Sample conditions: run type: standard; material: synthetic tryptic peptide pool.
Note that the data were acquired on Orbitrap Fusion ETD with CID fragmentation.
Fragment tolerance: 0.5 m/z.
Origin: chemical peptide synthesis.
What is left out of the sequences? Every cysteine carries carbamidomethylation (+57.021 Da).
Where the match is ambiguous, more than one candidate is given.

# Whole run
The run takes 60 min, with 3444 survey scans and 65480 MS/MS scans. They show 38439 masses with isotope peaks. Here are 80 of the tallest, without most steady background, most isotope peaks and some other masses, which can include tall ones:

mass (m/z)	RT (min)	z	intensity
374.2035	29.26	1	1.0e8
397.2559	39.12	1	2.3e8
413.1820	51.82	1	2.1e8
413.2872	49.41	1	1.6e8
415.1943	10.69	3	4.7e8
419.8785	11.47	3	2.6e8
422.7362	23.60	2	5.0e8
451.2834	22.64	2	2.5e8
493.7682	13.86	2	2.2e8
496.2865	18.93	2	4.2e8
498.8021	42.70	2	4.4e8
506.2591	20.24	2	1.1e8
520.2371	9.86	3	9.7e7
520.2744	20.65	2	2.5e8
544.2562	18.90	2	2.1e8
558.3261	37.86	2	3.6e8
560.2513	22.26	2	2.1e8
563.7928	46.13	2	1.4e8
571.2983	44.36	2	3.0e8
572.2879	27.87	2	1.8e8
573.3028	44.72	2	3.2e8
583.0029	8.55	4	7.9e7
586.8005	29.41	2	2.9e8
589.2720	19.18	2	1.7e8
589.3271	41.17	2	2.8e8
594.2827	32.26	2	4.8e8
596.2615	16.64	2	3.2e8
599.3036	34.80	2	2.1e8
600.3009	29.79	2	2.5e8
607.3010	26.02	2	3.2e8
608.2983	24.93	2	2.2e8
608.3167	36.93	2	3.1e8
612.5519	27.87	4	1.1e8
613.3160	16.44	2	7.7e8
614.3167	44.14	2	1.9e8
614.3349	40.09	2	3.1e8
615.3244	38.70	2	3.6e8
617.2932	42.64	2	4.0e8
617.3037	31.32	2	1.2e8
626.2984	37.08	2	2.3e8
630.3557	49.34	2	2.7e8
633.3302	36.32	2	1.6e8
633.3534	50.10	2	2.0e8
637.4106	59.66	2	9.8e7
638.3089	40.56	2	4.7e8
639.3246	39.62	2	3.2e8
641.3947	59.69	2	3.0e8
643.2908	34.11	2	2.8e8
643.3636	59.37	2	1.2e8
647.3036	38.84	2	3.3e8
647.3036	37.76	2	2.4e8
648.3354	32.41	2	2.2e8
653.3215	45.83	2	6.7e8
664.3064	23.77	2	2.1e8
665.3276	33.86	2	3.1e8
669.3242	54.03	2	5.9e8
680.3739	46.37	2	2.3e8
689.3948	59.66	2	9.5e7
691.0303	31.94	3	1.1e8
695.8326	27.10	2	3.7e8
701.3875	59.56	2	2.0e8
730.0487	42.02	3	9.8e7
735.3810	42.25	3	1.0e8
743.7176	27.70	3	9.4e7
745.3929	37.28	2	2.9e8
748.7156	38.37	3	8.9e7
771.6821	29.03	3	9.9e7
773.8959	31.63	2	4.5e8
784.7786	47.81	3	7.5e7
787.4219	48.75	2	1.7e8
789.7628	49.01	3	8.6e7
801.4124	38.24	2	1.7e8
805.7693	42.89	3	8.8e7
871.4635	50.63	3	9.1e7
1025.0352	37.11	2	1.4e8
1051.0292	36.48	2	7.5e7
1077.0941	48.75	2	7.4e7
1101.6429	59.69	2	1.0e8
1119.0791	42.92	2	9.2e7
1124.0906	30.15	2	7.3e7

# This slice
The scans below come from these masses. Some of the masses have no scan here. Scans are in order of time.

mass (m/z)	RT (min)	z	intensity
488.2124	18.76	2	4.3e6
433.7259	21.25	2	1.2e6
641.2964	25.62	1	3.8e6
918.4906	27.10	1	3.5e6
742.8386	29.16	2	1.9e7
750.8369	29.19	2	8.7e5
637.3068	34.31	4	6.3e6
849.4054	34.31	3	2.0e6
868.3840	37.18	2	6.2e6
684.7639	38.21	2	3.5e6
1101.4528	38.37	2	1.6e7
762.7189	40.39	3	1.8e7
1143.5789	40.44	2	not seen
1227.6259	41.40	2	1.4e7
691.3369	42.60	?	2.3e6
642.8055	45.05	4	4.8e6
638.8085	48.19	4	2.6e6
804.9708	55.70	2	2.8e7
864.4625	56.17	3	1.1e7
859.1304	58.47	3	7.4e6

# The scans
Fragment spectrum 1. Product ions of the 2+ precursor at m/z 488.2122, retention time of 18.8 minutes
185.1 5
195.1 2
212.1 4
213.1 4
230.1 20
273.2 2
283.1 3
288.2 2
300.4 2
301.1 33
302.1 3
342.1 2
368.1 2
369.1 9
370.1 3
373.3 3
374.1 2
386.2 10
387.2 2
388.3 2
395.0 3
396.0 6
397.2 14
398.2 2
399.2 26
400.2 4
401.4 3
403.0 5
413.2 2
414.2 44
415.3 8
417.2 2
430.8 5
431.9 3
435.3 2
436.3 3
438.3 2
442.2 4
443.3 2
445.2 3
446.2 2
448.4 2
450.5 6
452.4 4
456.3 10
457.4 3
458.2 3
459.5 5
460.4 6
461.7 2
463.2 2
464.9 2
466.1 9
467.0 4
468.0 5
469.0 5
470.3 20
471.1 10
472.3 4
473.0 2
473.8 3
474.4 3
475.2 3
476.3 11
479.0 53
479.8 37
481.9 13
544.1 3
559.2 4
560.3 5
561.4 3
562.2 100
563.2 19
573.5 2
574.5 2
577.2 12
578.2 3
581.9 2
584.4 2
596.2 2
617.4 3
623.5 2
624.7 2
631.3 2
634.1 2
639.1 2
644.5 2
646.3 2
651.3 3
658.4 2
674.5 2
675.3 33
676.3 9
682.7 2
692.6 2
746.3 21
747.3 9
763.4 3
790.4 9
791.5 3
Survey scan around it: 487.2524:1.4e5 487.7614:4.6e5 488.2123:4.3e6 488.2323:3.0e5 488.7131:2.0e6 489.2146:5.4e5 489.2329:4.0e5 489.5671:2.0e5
First choice: DNAIYGEHG (0.99)
Fragment assignments:
212.1 → b2-H2O
230.1 → b2
283.1 → b3-H2O
301.1 → b3
342.1 → y3
386.2 → a4
397.2 → b4-NH3
398.2 → b4-NH3 iso1
399.2 → y4
400.2 → y4 iso1
414.2 → b4
415.3 → b4 iso1
479.0 → precursor-H2O++
560.3 → b5-NH3
562.2 → y5
563.2 → y5 iso1
577.2 → b5
578.2 → b5 iso1
675.3 → y6
676.3 → y6 iso1
746.3 → y7
747.3 → y7 iso1
763.4 → b7

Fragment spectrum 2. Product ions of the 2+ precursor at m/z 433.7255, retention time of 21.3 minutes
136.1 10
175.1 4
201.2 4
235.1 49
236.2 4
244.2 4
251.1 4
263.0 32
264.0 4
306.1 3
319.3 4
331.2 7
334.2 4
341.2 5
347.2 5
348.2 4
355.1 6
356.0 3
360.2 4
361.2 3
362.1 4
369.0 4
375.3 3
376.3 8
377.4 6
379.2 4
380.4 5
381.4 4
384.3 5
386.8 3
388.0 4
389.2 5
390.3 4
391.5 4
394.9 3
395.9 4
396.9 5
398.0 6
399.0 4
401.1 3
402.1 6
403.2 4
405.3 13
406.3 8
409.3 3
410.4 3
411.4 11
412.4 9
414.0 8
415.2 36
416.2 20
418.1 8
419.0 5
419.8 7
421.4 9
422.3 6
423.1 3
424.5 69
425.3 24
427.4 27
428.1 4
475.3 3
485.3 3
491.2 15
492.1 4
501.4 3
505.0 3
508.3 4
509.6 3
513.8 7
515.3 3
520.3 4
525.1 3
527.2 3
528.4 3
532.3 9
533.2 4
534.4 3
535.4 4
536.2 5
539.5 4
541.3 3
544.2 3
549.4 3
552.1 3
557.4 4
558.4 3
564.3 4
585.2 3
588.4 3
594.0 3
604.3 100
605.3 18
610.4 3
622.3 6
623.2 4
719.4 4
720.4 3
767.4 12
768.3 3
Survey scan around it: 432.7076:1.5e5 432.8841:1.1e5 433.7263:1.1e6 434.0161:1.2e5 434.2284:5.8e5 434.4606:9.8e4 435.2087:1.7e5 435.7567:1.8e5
First choice: VYLCSPK (0.99)
Fragment assignments:
136.1 → imm Y
235.1 → a2
244.2 → y2
263.0 → b2
331.2 → y3
376.3 → b3
424.5 → precursor-H2O++
491.2 → y4
492.1 → y4 iso1
536.2 → b4
604.3 → y5
767.4 → y6
768.3 → y6 iso1

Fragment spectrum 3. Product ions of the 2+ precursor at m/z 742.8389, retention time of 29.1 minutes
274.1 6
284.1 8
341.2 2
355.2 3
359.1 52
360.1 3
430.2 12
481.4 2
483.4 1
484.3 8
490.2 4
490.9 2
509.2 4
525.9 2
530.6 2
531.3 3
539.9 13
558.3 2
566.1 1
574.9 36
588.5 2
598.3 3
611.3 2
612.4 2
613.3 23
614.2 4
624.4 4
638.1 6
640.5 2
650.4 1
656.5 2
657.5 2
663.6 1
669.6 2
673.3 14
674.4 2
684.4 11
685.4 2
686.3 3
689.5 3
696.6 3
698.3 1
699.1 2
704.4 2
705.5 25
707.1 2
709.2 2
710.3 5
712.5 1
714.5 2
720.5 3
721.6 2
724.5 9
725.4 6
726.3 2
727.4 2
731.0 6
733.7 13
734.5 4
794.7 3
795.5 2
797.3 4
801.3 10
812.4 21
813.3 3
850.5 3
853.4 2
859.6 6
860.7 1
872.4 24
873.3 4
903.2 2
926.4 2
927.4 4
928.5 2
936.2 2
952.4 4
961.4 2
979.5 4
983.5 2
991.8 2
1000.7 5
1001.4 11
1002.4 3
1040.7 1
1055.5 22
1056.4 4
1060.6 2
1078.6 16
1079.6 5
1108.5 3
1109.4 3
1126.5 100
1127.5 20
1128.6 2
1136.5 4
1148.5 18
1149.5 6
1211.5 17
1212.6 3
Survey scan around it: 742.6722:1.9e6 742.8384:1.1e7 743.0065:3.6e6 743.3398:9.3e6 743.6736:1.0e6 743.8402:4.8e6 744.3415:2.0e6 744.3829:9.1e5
First choice: MAAPLEAQDQAPGEG (0.99)
Fragment assignments:
274.1 → b3
359.1 → y4
360.1 → y4 iso1
430.2 → y5
484.3 → b5
558.3 → y6
613.3 → b6
614.2 → b6 iso1
673.3 → y7
674.4 → y7 iso1
684.4 → b7
685.4 → b7 iso1
733.7 → precursor-H2O++
801.3 → y8
812.4 → b8
813.3 → b8 iso1
872.4 → y9
873.3 → y9 iso1
927.4 → b9
928.5 → b9 iso1
1001.4 → y10
1002.4 → y10 iso1
1055.5 → b10
1056.4 → b10 iso1
1108.5 → b11-H2O
1109.4 → b11-NH3
1126.5 → b11
1127.5 → b11 iso1
1211.5 → y12
1212.6 → y12 iso1

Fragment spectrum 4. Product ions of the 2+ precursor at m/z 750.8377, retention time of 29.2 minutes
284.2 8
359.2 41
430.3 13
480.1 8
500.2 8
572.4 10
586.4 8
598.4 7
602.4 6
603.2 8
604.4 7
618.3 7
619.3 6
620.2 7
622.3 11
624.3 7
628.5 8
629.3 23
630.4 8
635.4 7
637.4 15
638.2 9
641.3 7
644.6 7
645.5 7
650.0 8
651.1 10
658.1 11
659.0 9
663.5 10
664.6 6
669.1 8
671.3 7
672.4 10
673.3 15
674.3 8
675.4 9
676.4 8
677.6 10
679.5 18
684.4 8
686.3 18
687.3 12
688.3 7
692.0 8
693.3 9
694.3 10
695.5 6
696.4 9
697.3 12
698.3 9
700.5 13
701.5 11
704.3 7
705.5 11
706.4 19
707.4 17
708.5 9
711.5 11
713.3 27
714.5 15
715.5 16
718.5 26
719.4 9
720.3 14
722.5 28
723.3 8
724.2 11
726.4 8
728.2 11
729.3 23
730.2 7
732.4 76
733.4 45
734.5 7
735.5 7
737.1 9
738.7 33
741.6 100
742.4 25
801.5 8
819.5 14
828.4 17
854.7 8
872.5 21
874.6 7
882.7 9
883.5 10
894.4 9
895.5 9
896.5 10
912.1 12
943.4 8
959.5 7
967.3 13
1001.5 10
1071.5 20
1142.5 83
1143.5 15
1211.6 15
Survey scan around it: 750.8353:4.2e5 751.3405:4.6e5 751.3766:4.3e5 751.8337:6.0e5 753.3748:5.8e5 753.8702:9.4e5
Relative to scan 3, this peptide measures about 16.00 Da heavier. Recurring here: scan 3's y4, y5, y7, y8, y9, y10 and y12. Moved by the same mass: scan 3's b5 to 500.2, b6 to 629.3, b7 to 700.5, b8 to 828.4, b9 to 943.4.
First choice: M(+15.99)AAPLEAQDQAPGEG (0.99)
Fragment assignments:
359.2 → y4
430.3 → y5
500.2 → b5
629.3 → b6
630.4 → b6 iso1
673.3 → y7
674.3 → y7 iso1
700.5 → b7
741.6 → precursor-H2O++
801.5 → y8
828.4 → b8
872.5 → y9
943.4 → b9
1001.5 → y10
1071.5 → b10
1142.5 → b11
1143.5 → b11 iso1
1211.6 → y12

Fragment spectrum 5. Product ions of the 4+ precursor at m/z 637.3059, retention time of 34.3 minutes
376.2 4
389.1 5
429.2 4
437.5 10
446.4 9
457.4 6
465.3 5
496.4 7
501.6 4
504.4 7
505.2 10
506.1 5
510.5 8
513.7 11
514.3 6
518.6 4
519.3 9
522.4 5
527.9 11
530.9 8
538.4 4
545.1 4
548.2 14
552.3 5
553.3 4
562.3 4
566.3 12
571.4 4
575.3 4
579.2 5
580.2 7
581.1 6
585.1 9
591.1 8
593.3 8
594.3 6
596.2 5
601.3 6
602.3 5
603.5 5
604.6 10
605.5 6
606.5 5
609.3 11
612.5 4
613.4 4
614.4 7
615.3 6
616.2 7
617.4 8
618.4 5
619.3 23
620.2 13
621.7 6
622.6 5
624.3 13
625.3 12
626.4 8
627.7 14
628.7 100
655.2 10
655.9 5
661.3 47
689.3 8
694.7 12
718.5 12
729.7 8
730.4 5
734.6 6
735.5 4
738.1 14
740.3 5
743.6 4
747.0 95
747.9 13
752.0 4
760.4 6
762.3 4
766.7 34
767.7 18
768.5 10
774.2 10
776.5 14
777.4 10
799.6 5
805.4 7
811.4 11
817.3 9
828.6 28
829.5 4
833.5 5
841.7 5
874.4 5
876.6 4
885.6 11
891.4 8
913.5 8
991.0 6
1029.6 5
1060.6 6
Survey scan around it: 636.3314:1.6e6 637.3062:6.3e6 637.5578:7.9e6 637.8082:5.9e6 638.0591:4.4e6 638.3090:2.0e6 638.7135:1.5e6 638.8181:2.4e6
First choice: PETHTPNNYGNNFFHSSLLTQK (0.99)
Fragment assignments:
376.2 → y3
446.4 → b8++
465.3 → b4
527.9 → b9++
530.9 → y9++
548.2 → b5-H2O
566.3 → b5
628.7 → y16+++
661.3 → y11++ or y17+++
689.3 → y6
718.5 → y12++
747.0 → y13++
774.2 → y20+++
776.5 → y7
817.3 → b14++ or y21+++
828.6 → y14++
885.6 → y15++
891.4 → b8
913.5 → y8
1060.6 → y9

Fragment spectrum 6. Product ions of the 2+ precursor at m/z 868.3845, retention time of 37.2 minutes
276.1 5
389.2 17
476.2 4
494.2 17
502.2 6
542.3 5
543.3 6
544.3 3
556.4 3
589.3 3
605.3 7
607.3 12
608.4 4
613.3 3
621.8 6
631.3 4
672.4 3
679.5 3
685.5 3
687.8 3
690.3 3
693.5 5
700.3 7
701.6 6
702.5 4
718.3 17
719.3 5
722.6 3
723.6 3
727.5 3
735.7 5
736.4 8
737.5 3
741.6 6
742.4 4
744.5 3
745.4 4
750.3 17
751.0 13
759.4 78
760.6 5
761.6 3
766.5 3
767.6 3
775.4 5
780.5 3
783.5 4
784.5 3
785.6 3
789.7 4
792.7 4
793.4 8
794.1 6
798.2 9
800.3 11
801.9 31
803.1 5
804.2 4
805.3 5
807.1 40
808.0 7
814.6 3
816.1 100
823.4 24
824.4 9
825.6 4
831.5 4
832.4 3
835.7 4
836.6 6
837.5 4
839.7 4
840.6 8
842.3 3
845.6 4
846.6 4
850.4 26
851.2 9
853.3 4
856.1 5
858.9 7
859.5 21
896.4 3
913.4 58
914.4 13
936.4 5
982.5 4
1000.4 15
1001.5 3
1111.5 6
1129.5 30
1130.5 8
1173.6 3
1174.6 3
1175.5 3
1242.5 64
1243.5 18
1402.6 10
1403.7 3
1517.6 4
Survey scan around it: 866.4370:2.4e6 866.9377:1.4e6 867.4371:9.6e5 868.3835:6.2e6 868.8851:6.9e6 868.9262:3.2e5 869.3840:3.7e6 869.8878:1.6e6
First choice: ADFSHNQISEICDLS (0.99)
Fragment assignments:
476.2 → y4-H2O
494.2 → y4
589.3 → y5-H2O
607.3 → y5
608.4 → y5 iso1
672.4 → b6
718.3 → y6-H2O
719.3 → y6-H2O iso1
736.4 → y6
737.5 → y6 iso1
750.3 → b13-H2O++
759.4 → b13++
775.4 → y13++
800.3 → b7
805.3 → y7-H2O
807.1 → b14-H2O++
816.1 → b14++
823.4 → y7
824.4 → y7 iso1
859.5 → precursor-H2O++
896.4 → b8-NH3
913.4 → b8
914.4 → b8 iso1
936.4 → y8
982.5 → b9-H2O
1000.4 → b9
1001.5 → b9 iso1
1111.5 → b10-H2O
1129.5 → b10
1130.5 → b10 iso1
1242.5 → b11
1243.5 → b11 iso1
1402.6 → y12 or b12
1517.6 → b13

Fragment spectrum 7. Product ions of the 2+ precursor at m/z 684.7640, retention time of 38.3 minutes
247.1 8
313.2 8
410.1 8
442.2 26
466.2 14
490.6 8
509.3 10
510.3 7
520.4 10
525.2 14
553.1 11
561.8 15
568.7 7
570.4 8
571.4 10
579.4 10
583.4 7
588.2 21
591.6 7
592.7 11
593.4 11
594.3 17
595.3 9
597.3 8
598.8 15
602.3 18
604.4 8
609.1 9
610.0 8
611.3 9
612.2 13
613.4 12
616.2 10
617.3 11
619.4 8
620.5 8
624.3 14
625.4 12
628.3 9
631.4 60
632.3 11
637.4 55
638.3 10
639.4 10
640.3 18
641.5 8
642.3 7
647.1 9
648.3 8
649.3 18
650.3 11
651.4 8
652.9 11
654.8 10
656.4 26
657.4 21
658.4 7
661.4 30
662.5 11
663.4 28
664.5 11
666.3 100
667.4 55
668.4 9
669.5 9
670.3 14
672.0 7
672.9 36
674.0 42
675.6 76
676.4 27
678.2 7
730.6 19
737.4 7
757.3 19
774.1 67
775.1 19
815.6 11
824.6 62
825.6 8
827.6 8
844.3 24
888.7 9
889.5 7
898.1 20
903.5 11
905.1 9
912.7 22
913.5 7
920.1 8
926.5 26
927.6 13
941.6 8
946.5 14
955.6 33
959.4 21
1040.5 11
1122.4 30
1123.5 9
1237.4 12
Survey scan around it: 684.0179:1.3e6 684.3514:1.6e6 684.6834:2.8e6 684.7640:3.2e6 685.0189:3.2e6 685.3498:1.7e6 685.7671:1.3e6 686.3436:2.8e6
First choice: MDYDSYQHYF (0.99)
Fragment assignments:
247.1 → b2
410.1 → b3
466.2 → y3
525.2 → b4
561.8 → y8++
594.3 → y4
595.3 → y4 iso1
612.2 → b5
619.4 → y9++
675.6 → precursor-H2O++
757.3 → y5
844.3 → y6
903.5 → b7
959.4 → y7
1040.5 → b8
1122.4 → y8
1123.5 → y8 iso1
1237.4 → y9

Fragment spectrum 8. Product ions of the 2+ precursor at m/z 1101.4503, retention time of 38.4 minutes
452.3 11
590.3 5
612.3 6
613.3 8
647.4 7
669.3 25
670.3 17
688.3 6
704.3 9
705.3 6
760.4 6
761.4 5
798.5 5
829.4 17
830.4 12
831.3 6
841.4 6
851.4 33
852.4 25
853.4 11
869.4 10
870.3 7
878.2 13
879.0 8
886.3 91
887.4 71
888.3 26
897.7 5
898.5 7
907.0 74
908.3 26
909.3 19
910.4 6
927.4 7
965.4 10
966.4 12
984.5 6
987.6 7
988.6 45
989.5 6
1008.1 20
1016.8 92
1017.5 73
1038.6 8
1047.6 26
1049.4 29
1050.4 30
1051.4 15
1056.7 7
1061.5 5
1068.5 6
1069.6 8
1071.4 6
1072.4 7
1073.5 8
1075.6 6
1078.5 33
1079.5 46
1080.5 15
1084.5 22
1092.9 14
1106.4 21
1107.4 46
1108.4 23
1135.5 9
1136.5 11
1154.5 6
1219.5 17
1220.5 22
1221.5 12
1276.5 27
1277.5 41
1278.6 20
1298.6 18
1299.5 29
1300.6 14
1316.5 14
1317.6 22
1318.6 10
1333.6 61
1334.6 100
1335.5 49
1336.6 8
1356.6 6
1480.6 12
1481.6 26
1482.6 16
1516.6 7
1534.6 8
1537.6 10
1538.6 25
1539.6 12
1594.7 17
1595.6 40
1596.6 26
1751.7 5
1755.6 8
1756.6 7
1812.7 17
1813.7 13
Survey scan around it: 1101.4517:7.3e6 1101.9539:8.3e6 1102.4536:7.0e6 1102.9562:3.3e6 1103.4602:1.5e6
First choice: GLGYGCGGFGGLGYGCGCGGYR (0.99)
Fragment assignments:
452.3 → y4
590.3 → b6-H2O
612.3 → y5
647.4 → b7-H2O
669.3 → y6
704.3 → b8-H2O
829.4 → y7
841.4 → a9
851.4 → b9-H2O
869.4 → b9
870.3 → b9 iso1
886.3 → y8
898.5 → a10
908.3 → b10-H2O
909.3 → b10-H2O iso1
965.4 → b11-H2O
1016.8 → y20++
1049.4 → y9
1068.5 → a12
1078.5 → b12-H2O
1106.4 → y10
1135.5 → b13-H2O
1219.5 → y11
1276.5 → y12
1298.6 → b14-H2O
1316.5 → b14
1333.6 → y13
1356.6 → b15-NH3
1480.6 → y14
1516.6 → b16-NH3
1537.6 → y15
1594.7 → y16

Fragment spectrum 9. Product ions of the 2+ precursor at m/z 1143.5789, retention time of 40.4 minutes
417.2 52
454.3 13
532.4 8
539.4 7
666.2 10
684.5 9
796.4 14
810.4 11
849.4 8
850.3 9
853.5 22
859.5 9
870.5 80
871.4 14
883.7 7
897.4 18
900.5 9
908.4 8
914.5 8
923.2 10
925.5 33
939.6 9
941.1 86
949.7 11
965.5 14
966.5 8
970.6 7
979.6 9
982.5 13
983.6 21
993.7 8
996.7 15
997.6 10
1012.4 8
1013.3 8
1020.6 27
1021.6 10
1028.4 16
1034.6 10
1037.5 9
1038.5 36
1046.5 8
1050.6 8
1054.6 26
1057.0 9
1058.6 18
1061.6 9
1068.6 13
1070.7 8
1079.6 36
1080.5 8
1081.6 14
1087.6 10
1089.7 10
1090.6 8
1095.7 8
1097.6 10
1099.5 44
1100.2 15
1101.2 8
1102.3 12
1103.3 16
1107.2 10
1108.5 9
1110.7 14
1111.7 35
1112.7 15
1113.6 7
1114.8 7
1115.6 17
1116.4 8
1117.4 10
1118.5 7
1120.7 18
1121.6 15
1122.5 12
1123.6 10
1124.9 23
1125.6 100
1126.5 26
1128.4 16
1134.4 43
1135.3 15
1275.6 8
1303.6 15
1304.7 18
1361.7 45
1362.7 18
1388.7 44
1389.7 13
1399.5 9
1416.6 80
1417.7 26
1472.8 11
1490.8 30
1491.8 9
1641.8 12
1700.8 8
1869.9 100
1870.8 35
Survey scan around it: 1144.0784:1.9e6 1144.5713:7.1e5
First choice: LYEYAREGYSALPQLDIER (0.99)
Fragment assignments:
417.2 → y3
532.4 → y4
796.4 → b6
853.5 → y7-NH3
859.5 → y15++
870.5 → y7
871.4 → y7 iso1
897.4 → a7
908.4 → b7-NH3
925.5 → b7
941.1 → y16++
965.5 → b8-NH3
982.5 → b8
983.6 → y8
1054.6 → y9
1128.4 → b9-NH3
1134.4 → precursor-H2O++
1275.6 → a11
1303.6 → b11
1304.7 → y11
1361.7 → y12
1362.7 → y12 iso1
1416.6 → b12
1417.7 → b12 iso1
1472.8 → y13-H2O
1490.8 → y13
1491.8 → y13 iso1
1641.8 → b14
1700.8 → y15-NH3
1869.9 → b16
1870.8 → b16 iso1

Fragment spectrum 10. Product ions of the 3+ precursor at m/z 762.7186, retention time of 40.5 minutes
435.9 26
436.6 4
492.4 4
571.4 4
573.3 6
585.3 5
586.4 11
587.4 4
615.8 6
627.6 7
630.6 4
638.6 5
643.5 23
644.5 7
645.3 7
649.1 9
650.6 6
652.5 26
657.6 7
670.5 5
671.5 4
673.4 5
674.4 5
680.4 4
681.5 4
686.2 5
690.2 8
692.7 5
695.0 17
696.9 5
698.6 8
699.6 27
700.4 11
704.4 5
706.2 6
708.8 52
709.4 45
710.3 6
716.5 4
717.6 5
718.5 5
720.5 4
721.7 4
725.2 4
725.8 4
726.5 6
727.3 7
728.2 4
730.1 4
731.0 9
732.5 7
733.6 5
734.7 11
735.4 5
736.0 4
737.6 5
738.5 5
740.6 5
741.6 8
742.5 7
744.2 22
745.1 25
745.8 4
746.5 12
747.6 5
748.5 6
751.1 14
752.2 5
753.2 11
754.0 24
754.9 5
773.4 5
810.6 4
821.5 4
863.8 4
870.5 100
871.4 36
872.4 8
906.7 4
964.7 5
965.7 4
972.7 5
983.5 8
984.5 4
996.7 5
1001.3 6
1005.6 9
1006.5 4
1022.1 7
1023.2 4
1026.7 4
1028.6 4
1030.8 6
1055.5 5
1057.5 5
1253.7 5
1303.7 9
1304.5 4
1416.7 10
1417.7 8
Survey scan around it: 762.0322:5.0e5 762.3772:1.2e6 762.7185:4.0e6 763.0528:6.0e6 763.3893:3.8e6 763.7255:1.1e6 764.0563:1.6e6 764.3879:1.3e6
The same neutral mass as scan 9, at another charge and at about the same time. Recurring here: scan 9's b11, b12, y7 and y8.
First choice: LYEYAREGYSALPQLDIER (0.99)
Fragment assignments:
435.9 → y7++
643.5 → b11-H2O++
645.3 → y5
652.5 → b11++
708.8 → b12++
773.4 → y6
870.5 → y7
871.4 → y7 iso1
983.5 → y8
984.5 → y8 iso1
1005.6 → y17++
1303.7 → b11
1416.7 → b12
1417.7 → b12 iso1

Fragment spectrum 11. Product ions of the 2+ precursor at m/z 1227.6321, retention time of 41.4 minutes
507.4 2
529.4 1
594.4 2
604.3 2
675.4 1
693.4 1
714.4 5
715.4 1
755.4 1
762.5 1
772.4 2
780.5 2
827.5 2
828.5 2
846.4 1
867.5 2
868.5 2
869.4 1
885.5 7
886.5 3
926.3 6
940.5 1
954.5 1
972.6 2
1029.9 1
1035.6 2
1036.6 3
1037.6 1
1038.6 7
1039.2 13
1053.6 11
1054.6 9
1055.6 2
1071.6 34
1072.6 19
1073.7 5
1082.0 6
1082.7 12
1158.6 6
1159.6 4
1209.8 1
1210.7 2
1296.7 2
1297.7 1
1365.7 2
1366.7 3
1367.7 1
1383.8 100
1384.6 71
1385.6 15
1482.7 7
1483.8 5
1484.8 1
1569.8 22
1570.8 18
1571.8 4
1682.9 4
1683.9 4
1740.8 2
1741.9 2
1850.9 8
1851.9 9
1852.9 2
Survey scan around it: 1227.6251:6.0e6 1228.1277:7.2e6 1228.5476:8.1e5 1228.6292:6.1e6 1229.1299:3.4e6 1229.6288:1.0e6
First choice: YQSPQPAISVPQSPFLGQQEPR (0.90)
Fragment assignments:
529.4 → y4
604.3 → b5
714.4 → y6
715.4 → y6 iso1
827.5 → y7
867.5 → b8-H2O
885.5 → b8
886.5 → b8 iso1
926.3 → y17++
1038.6 → y19++
1053.6 → b10-H2O or y9-H2O
1071.6 → y9 or b10
1082.0 → y20++
1158.6 → y10
1159.6 → y10 iso1
1383.8 → y12
1384.6 → y12 iso1
1482.7 → y13
1483.8 → y13 iso1
1569.8 → y14
1570.8 → y14 iso1
1682.9 → y15
1683.9 → y15 iso1
1850.9 → y17
1851.9 → y17 iso1

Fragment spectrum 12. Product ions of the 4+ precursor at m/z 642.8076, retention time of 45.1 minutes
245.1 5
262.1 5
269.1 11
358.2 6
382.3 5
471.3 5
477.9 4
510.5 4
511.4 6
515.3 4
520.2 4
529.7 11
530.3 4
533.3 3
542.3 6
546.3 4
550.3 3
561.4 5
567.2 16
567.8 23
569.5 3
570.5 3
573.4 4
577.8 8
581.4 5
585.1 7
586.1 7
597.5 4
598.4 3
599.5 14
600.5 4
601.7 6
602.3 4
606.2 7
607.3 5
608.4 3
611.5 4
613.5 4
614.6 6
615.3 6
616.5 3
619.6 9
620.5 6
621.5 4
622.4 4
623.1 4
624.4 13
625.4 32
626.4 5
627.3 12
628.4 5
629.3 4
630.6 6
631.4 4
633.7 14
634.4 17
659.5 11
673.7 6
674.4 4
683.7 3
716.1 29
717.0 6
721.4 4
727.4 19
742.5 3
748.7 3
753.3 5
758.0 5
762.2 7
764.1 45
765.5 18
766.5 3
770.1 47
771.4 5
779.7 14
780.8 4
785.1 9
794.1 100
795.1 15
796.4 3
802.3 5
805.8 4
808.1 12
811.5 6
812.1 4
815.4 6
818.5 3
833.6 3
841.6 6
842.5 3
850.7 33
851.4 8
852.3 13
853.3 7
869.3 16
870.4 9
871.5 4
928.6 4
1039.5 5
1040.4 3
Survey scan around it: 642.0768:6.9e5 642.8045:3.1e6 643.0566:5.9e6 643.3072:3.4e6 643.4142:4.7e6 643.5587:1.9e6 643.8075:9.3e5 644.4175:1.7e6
First choice: FNQCYGVLGVLDHLHGTDTM(+15.99)FK (0.99)
Fragment assignments:
262.1 → b2
529.7 → y14+++
542.3 → y4
550.3 → b4
619.6 → y17+++
659.5 → y11++
716.1 → y12++
727.4 → y19+++
765.5 → y13++
770.1 → b6 or y20+++
785.1 → y14-H2O++
794.1 → y14++
808.1 → y21+++ or b21+++
815.4 → y7
850.7 → y15++
852.3 → b7-NH3
853.3 → b7-NH3 iso1
869.3 → b7
870.4 → b7 iso1
1039.5 → b9
1040.4 → b9 iso1

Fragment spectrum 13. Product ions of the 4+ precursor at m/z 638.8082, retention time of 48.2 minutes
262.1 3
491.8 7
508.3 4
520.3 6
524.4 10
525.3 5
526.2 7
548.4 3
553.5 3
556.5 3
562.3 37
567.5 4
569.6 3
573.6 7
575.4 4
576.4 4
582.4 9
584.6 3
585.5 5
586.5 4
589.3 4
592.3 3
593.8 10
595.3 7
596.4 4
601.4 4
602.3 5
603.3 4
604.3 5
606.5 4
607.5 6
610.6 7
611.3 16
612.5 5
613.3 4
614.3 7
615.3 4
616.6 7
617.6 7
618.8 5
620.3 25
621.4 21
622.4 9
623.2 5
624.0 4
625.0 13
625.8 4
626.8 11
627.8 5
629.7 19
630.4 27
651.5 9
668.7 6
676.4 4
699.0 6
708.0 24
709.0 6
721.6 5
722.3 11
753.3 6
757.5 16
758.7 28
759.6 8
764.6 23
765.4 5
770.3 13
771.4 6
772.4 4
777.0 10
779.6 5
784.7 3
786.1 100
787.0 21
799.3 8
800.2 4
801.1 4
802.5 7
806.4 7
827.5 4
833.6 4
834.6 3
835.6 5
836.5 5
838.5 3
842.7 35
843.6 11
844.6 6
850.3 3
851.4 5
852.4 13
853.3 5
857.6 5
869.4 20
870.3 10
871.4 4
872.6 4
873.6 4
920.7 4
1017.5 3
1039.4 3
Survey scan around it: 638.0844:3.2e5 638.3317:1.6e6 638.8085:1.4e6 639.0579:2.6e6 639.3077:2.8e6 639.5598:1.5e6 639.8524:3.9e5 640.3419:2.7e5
Relative to scan 12, this peptide measures about 16.00 Da lighter. Recurring here: scan 12's b2, b7 and b9. Shifted by that mass, divided by the ion's charge: that scan's y4 to 526.2, y11++ to 651.5, y12++ to 708.0, y13++ to 757.5, y14++ to 786.1.
First choice: FNQCYGVLGVLDHLHGTDTMFK (0.99)
Fragment assignments:
262.1 → b2
524.4 → y14+++
526.2 → y4
562.3 → y15+++
593.8 → y10++
626.8 → b11++
651.5 → y11++
708.0 → y12++
757.5 → y13++
764.6 → y20+++
770.3 → b6
771.4 → b6 iso1
777.0 → y14-H2O++
786.1 → y14++
842.7 → y15++
852.4 → b7-NH3
853.3 → b7-NH3 iso1
869.4 → b7
870.3 → b7 iso1
1039.4 → b9

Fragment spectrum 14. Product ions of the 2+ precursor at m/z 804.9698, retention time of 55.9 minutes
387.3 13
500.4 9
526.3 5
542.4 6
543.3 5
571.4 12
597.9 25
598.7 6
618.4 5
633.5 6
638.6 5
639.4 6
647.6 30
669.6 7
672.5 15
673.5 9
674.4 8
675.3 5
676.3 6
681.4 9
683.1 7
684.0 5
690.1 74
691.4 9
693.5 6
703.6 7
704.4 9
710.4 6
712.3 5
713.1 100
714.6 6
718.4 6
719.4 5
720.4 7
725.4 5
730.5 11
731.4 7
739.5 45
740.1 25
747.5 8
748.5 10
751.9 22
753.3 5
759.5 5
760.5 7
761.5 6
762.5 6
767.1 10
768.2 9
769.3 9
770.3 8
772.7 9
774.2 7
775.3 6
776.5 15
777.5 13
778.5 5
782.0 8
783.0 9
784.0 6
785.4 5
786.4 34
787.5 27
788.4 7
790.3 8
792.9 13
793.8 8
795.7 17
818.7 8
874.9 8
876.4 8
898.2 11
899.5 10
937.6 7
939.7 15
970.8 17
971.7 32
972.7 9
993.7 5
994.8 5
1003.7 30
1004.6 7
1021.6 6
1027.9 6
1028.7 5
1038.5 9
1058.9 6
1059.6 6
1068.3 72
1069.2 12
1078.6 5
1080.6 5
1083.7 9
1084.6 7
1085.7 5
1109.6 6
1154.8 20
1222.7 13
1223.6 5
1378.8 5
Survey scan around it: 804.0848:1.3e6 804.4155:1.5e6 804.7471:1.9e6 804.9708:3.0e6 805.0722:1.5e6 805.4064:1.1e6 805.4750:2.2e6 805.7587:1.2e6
First choice: LAPEDLANLTALRVL (0.99)
Fragment assignments:
387.3 → y3
500.4 → y4
526.3 → b5
542.4 → y10++
571.4 → y5
639.4 → b6
672.5 → y6
690.1 → b13++
710.4 → b7
713.1 → y13++
739.5 → b14++ or y14-H2O++
748.5 → y14++
899.5 → y8
937.6 → b9
970.8 → y9
1021.6 → b10-NH3
1038.5 → b10
1083.7 → y10
1084.6 → y10 iso1
1109.6 → b11
1222.7 → b12
1223.6 → b12 iso1
1378.8 → b13

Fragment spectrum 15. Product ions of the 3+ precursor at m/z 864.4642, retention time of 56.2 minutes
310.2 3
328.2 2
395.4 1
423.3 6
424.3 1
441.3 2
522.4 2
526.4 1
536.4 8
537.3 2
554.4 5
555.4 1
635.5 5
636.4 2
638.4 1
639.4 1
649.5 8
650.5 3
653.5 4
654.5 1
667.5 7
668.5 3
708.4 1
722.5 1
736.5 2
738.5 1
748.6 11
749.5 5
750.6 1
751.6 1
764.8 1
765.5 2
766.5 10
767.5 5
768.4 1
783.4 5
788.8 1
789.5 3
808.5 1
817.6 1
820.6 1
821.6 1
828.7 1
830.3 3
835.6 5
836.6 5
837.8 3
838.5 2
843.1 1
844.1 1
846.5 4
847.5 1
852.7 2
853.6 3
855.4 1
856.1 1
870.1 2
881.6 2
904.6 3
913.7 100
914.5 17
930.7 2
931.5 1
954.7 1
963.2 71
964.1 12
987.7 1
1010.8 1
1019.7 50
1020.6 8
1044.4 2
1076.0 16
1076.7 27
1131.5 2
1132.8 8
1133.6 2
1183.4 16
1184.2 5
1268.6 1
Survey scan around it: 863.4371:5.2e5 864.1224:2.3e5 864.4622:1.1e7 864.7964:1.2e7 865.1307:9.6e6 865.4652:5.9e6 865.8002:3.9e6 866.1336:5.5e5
First choice: LLTILLVSPILM(+15.99)HSNYEYNWR (0.99)
Fragment assignments:
310.2 → b3-H2O
423.3 → b4-H2O
424.3 → b4-H2O iso1
441.3 → b4
536.4 → b5-H2O
537.3 → b5-H2O iso1
554.4 → b5
555.4 → b5 iso1
649.5 → b6-H2O
650.5 → b6-H2O iso1
653.5 → b12-H2O++
667.5 → b6
668.5 → b6 iso1
748.6 → b7-H2O
749.5 → b7-H2O iso1
766.5 → b7
835.6 → b8-H2O
853.6 → b8
913.7 → y14++
963.2 → y15++
1019.7 → y16++
1076.0 → y17++
1131.5 → y8
1132.8 → y18++
1183.4 → y19++

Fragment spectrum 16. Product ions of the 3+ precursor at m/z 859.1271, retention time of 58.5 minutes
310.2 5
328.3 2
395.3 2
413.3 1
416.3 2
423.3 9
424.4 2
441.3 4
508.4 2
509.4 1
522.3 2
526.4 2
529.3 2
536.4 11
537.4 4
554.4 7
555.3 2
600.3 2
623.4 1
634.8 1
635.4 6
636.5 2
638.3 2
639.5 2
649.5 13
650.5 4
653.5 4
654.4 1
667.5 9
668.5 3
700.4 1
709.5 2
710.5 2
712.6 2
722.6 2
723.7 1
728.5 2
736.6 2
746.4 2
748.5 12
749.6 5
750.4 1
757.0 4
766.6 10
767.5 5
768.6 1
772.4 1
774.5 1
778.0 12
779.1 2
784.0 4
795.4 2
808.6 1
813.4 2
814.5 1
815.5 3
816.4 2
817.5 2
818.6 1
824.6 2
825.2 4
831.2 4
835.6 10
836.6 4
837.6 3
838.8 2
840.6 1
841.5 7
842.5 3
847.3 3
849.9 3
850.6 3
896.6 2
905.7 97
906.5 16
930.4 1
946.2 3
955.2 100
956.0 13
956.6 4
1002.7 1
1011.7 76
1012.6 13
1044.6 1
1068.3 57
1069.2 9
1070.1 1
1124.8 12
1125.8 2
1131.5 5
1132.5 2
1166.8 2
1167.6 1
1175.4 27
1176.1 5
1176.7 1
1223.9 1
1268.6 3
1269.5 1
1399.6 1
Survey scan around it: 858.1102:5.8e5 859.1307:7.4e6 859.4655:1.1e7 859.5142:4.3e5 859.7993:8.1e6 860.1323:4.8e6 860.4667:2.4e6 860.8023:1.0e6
Compared with scan 15, this peptide measures about 16.01 Da lighter. The peaks in common include that scan's b4, b5, b6, b7 and y8. Shifted by that mass, divided by the ion's charge: scan 15's y14++ to 905.7, y15++ to 955.2, y16++ to 1011.7, y17++ to 1068.3, y18++ to 1124.8.
First choice: LLTILLVSPILMHSNYEYNWR (0.99)
Fragment assignments:
310.2 → b3-H2O
328.3 → b3
423.3 → b4-H2O
424.4 → b4-H2O iso1
441.3 → b4
536.4 → b5-H2O
537.4 → b5-H2O iso1
554.4 → b5
555.3 → b5 iso1
649.5 → b6-H2O
650.5 → b6-H2O iso1
667.5 → b6
668.5 → b6 iso1
748.5 → b7-H2O
749.6 → b7-H2O iso1
757.0 → y11++
766.6 → b7
778.0 → y19-H2O+++ or y19-NH3+++
835.6 → b8-H2O
836.6 → b8-H2O iso1
905.7 → y14++
955.2 → y15++
1011.7 → y16++
1068.3 → y17++
1124.8 → y18++
1131.5 → y8
1132.5 → y8 iso1
1175.4 → y19++
1268.6 → y9
1269.5 → y9 iso1

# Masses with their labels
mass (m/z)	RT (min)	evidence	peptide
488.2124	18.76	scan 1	DNAIYGEHG
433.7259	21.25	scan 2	VYLCSPK
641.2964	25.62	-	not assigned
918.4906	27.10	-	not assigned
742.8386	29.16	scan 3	MAAPLEAQDQAPGEG
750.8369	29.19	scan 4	M(+15.99)AAPLEAQDQAPGEG
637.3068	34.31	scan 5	PETHTPNNYGNNFFHSSLLTQK
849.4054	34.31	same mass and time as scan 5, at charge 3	PETHTPNNYGNNFFHSSLLTQK
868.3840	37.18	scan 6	ADFSHNQISEICDLS
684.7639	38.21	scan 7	MDYDSYQHYF
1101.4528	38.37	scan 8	GLGYGCGGFGGLGYGCGCGGYR
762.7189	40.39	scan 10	LYEYAREGYSALPQLDIER
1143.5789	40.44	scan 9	LYEYAREGYSALPQLDIER
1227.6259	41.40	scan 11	YQSPQPAISVPQSPFLGQQEPR
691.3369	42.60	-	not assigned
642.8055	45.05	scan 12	FNQCYGVLGVLDHLHGTDTM(+15.99)FK
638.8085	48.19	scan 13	FNQCYGVLGVLDHLHGTDTMFK
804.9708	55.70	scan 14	LAPEDLANLTALRVL
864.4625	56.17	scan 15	LLTILLVSPILM(+15.99)HSNYEYNWR
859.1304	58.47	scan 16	LLTILLVSPILMHSNYEYNWR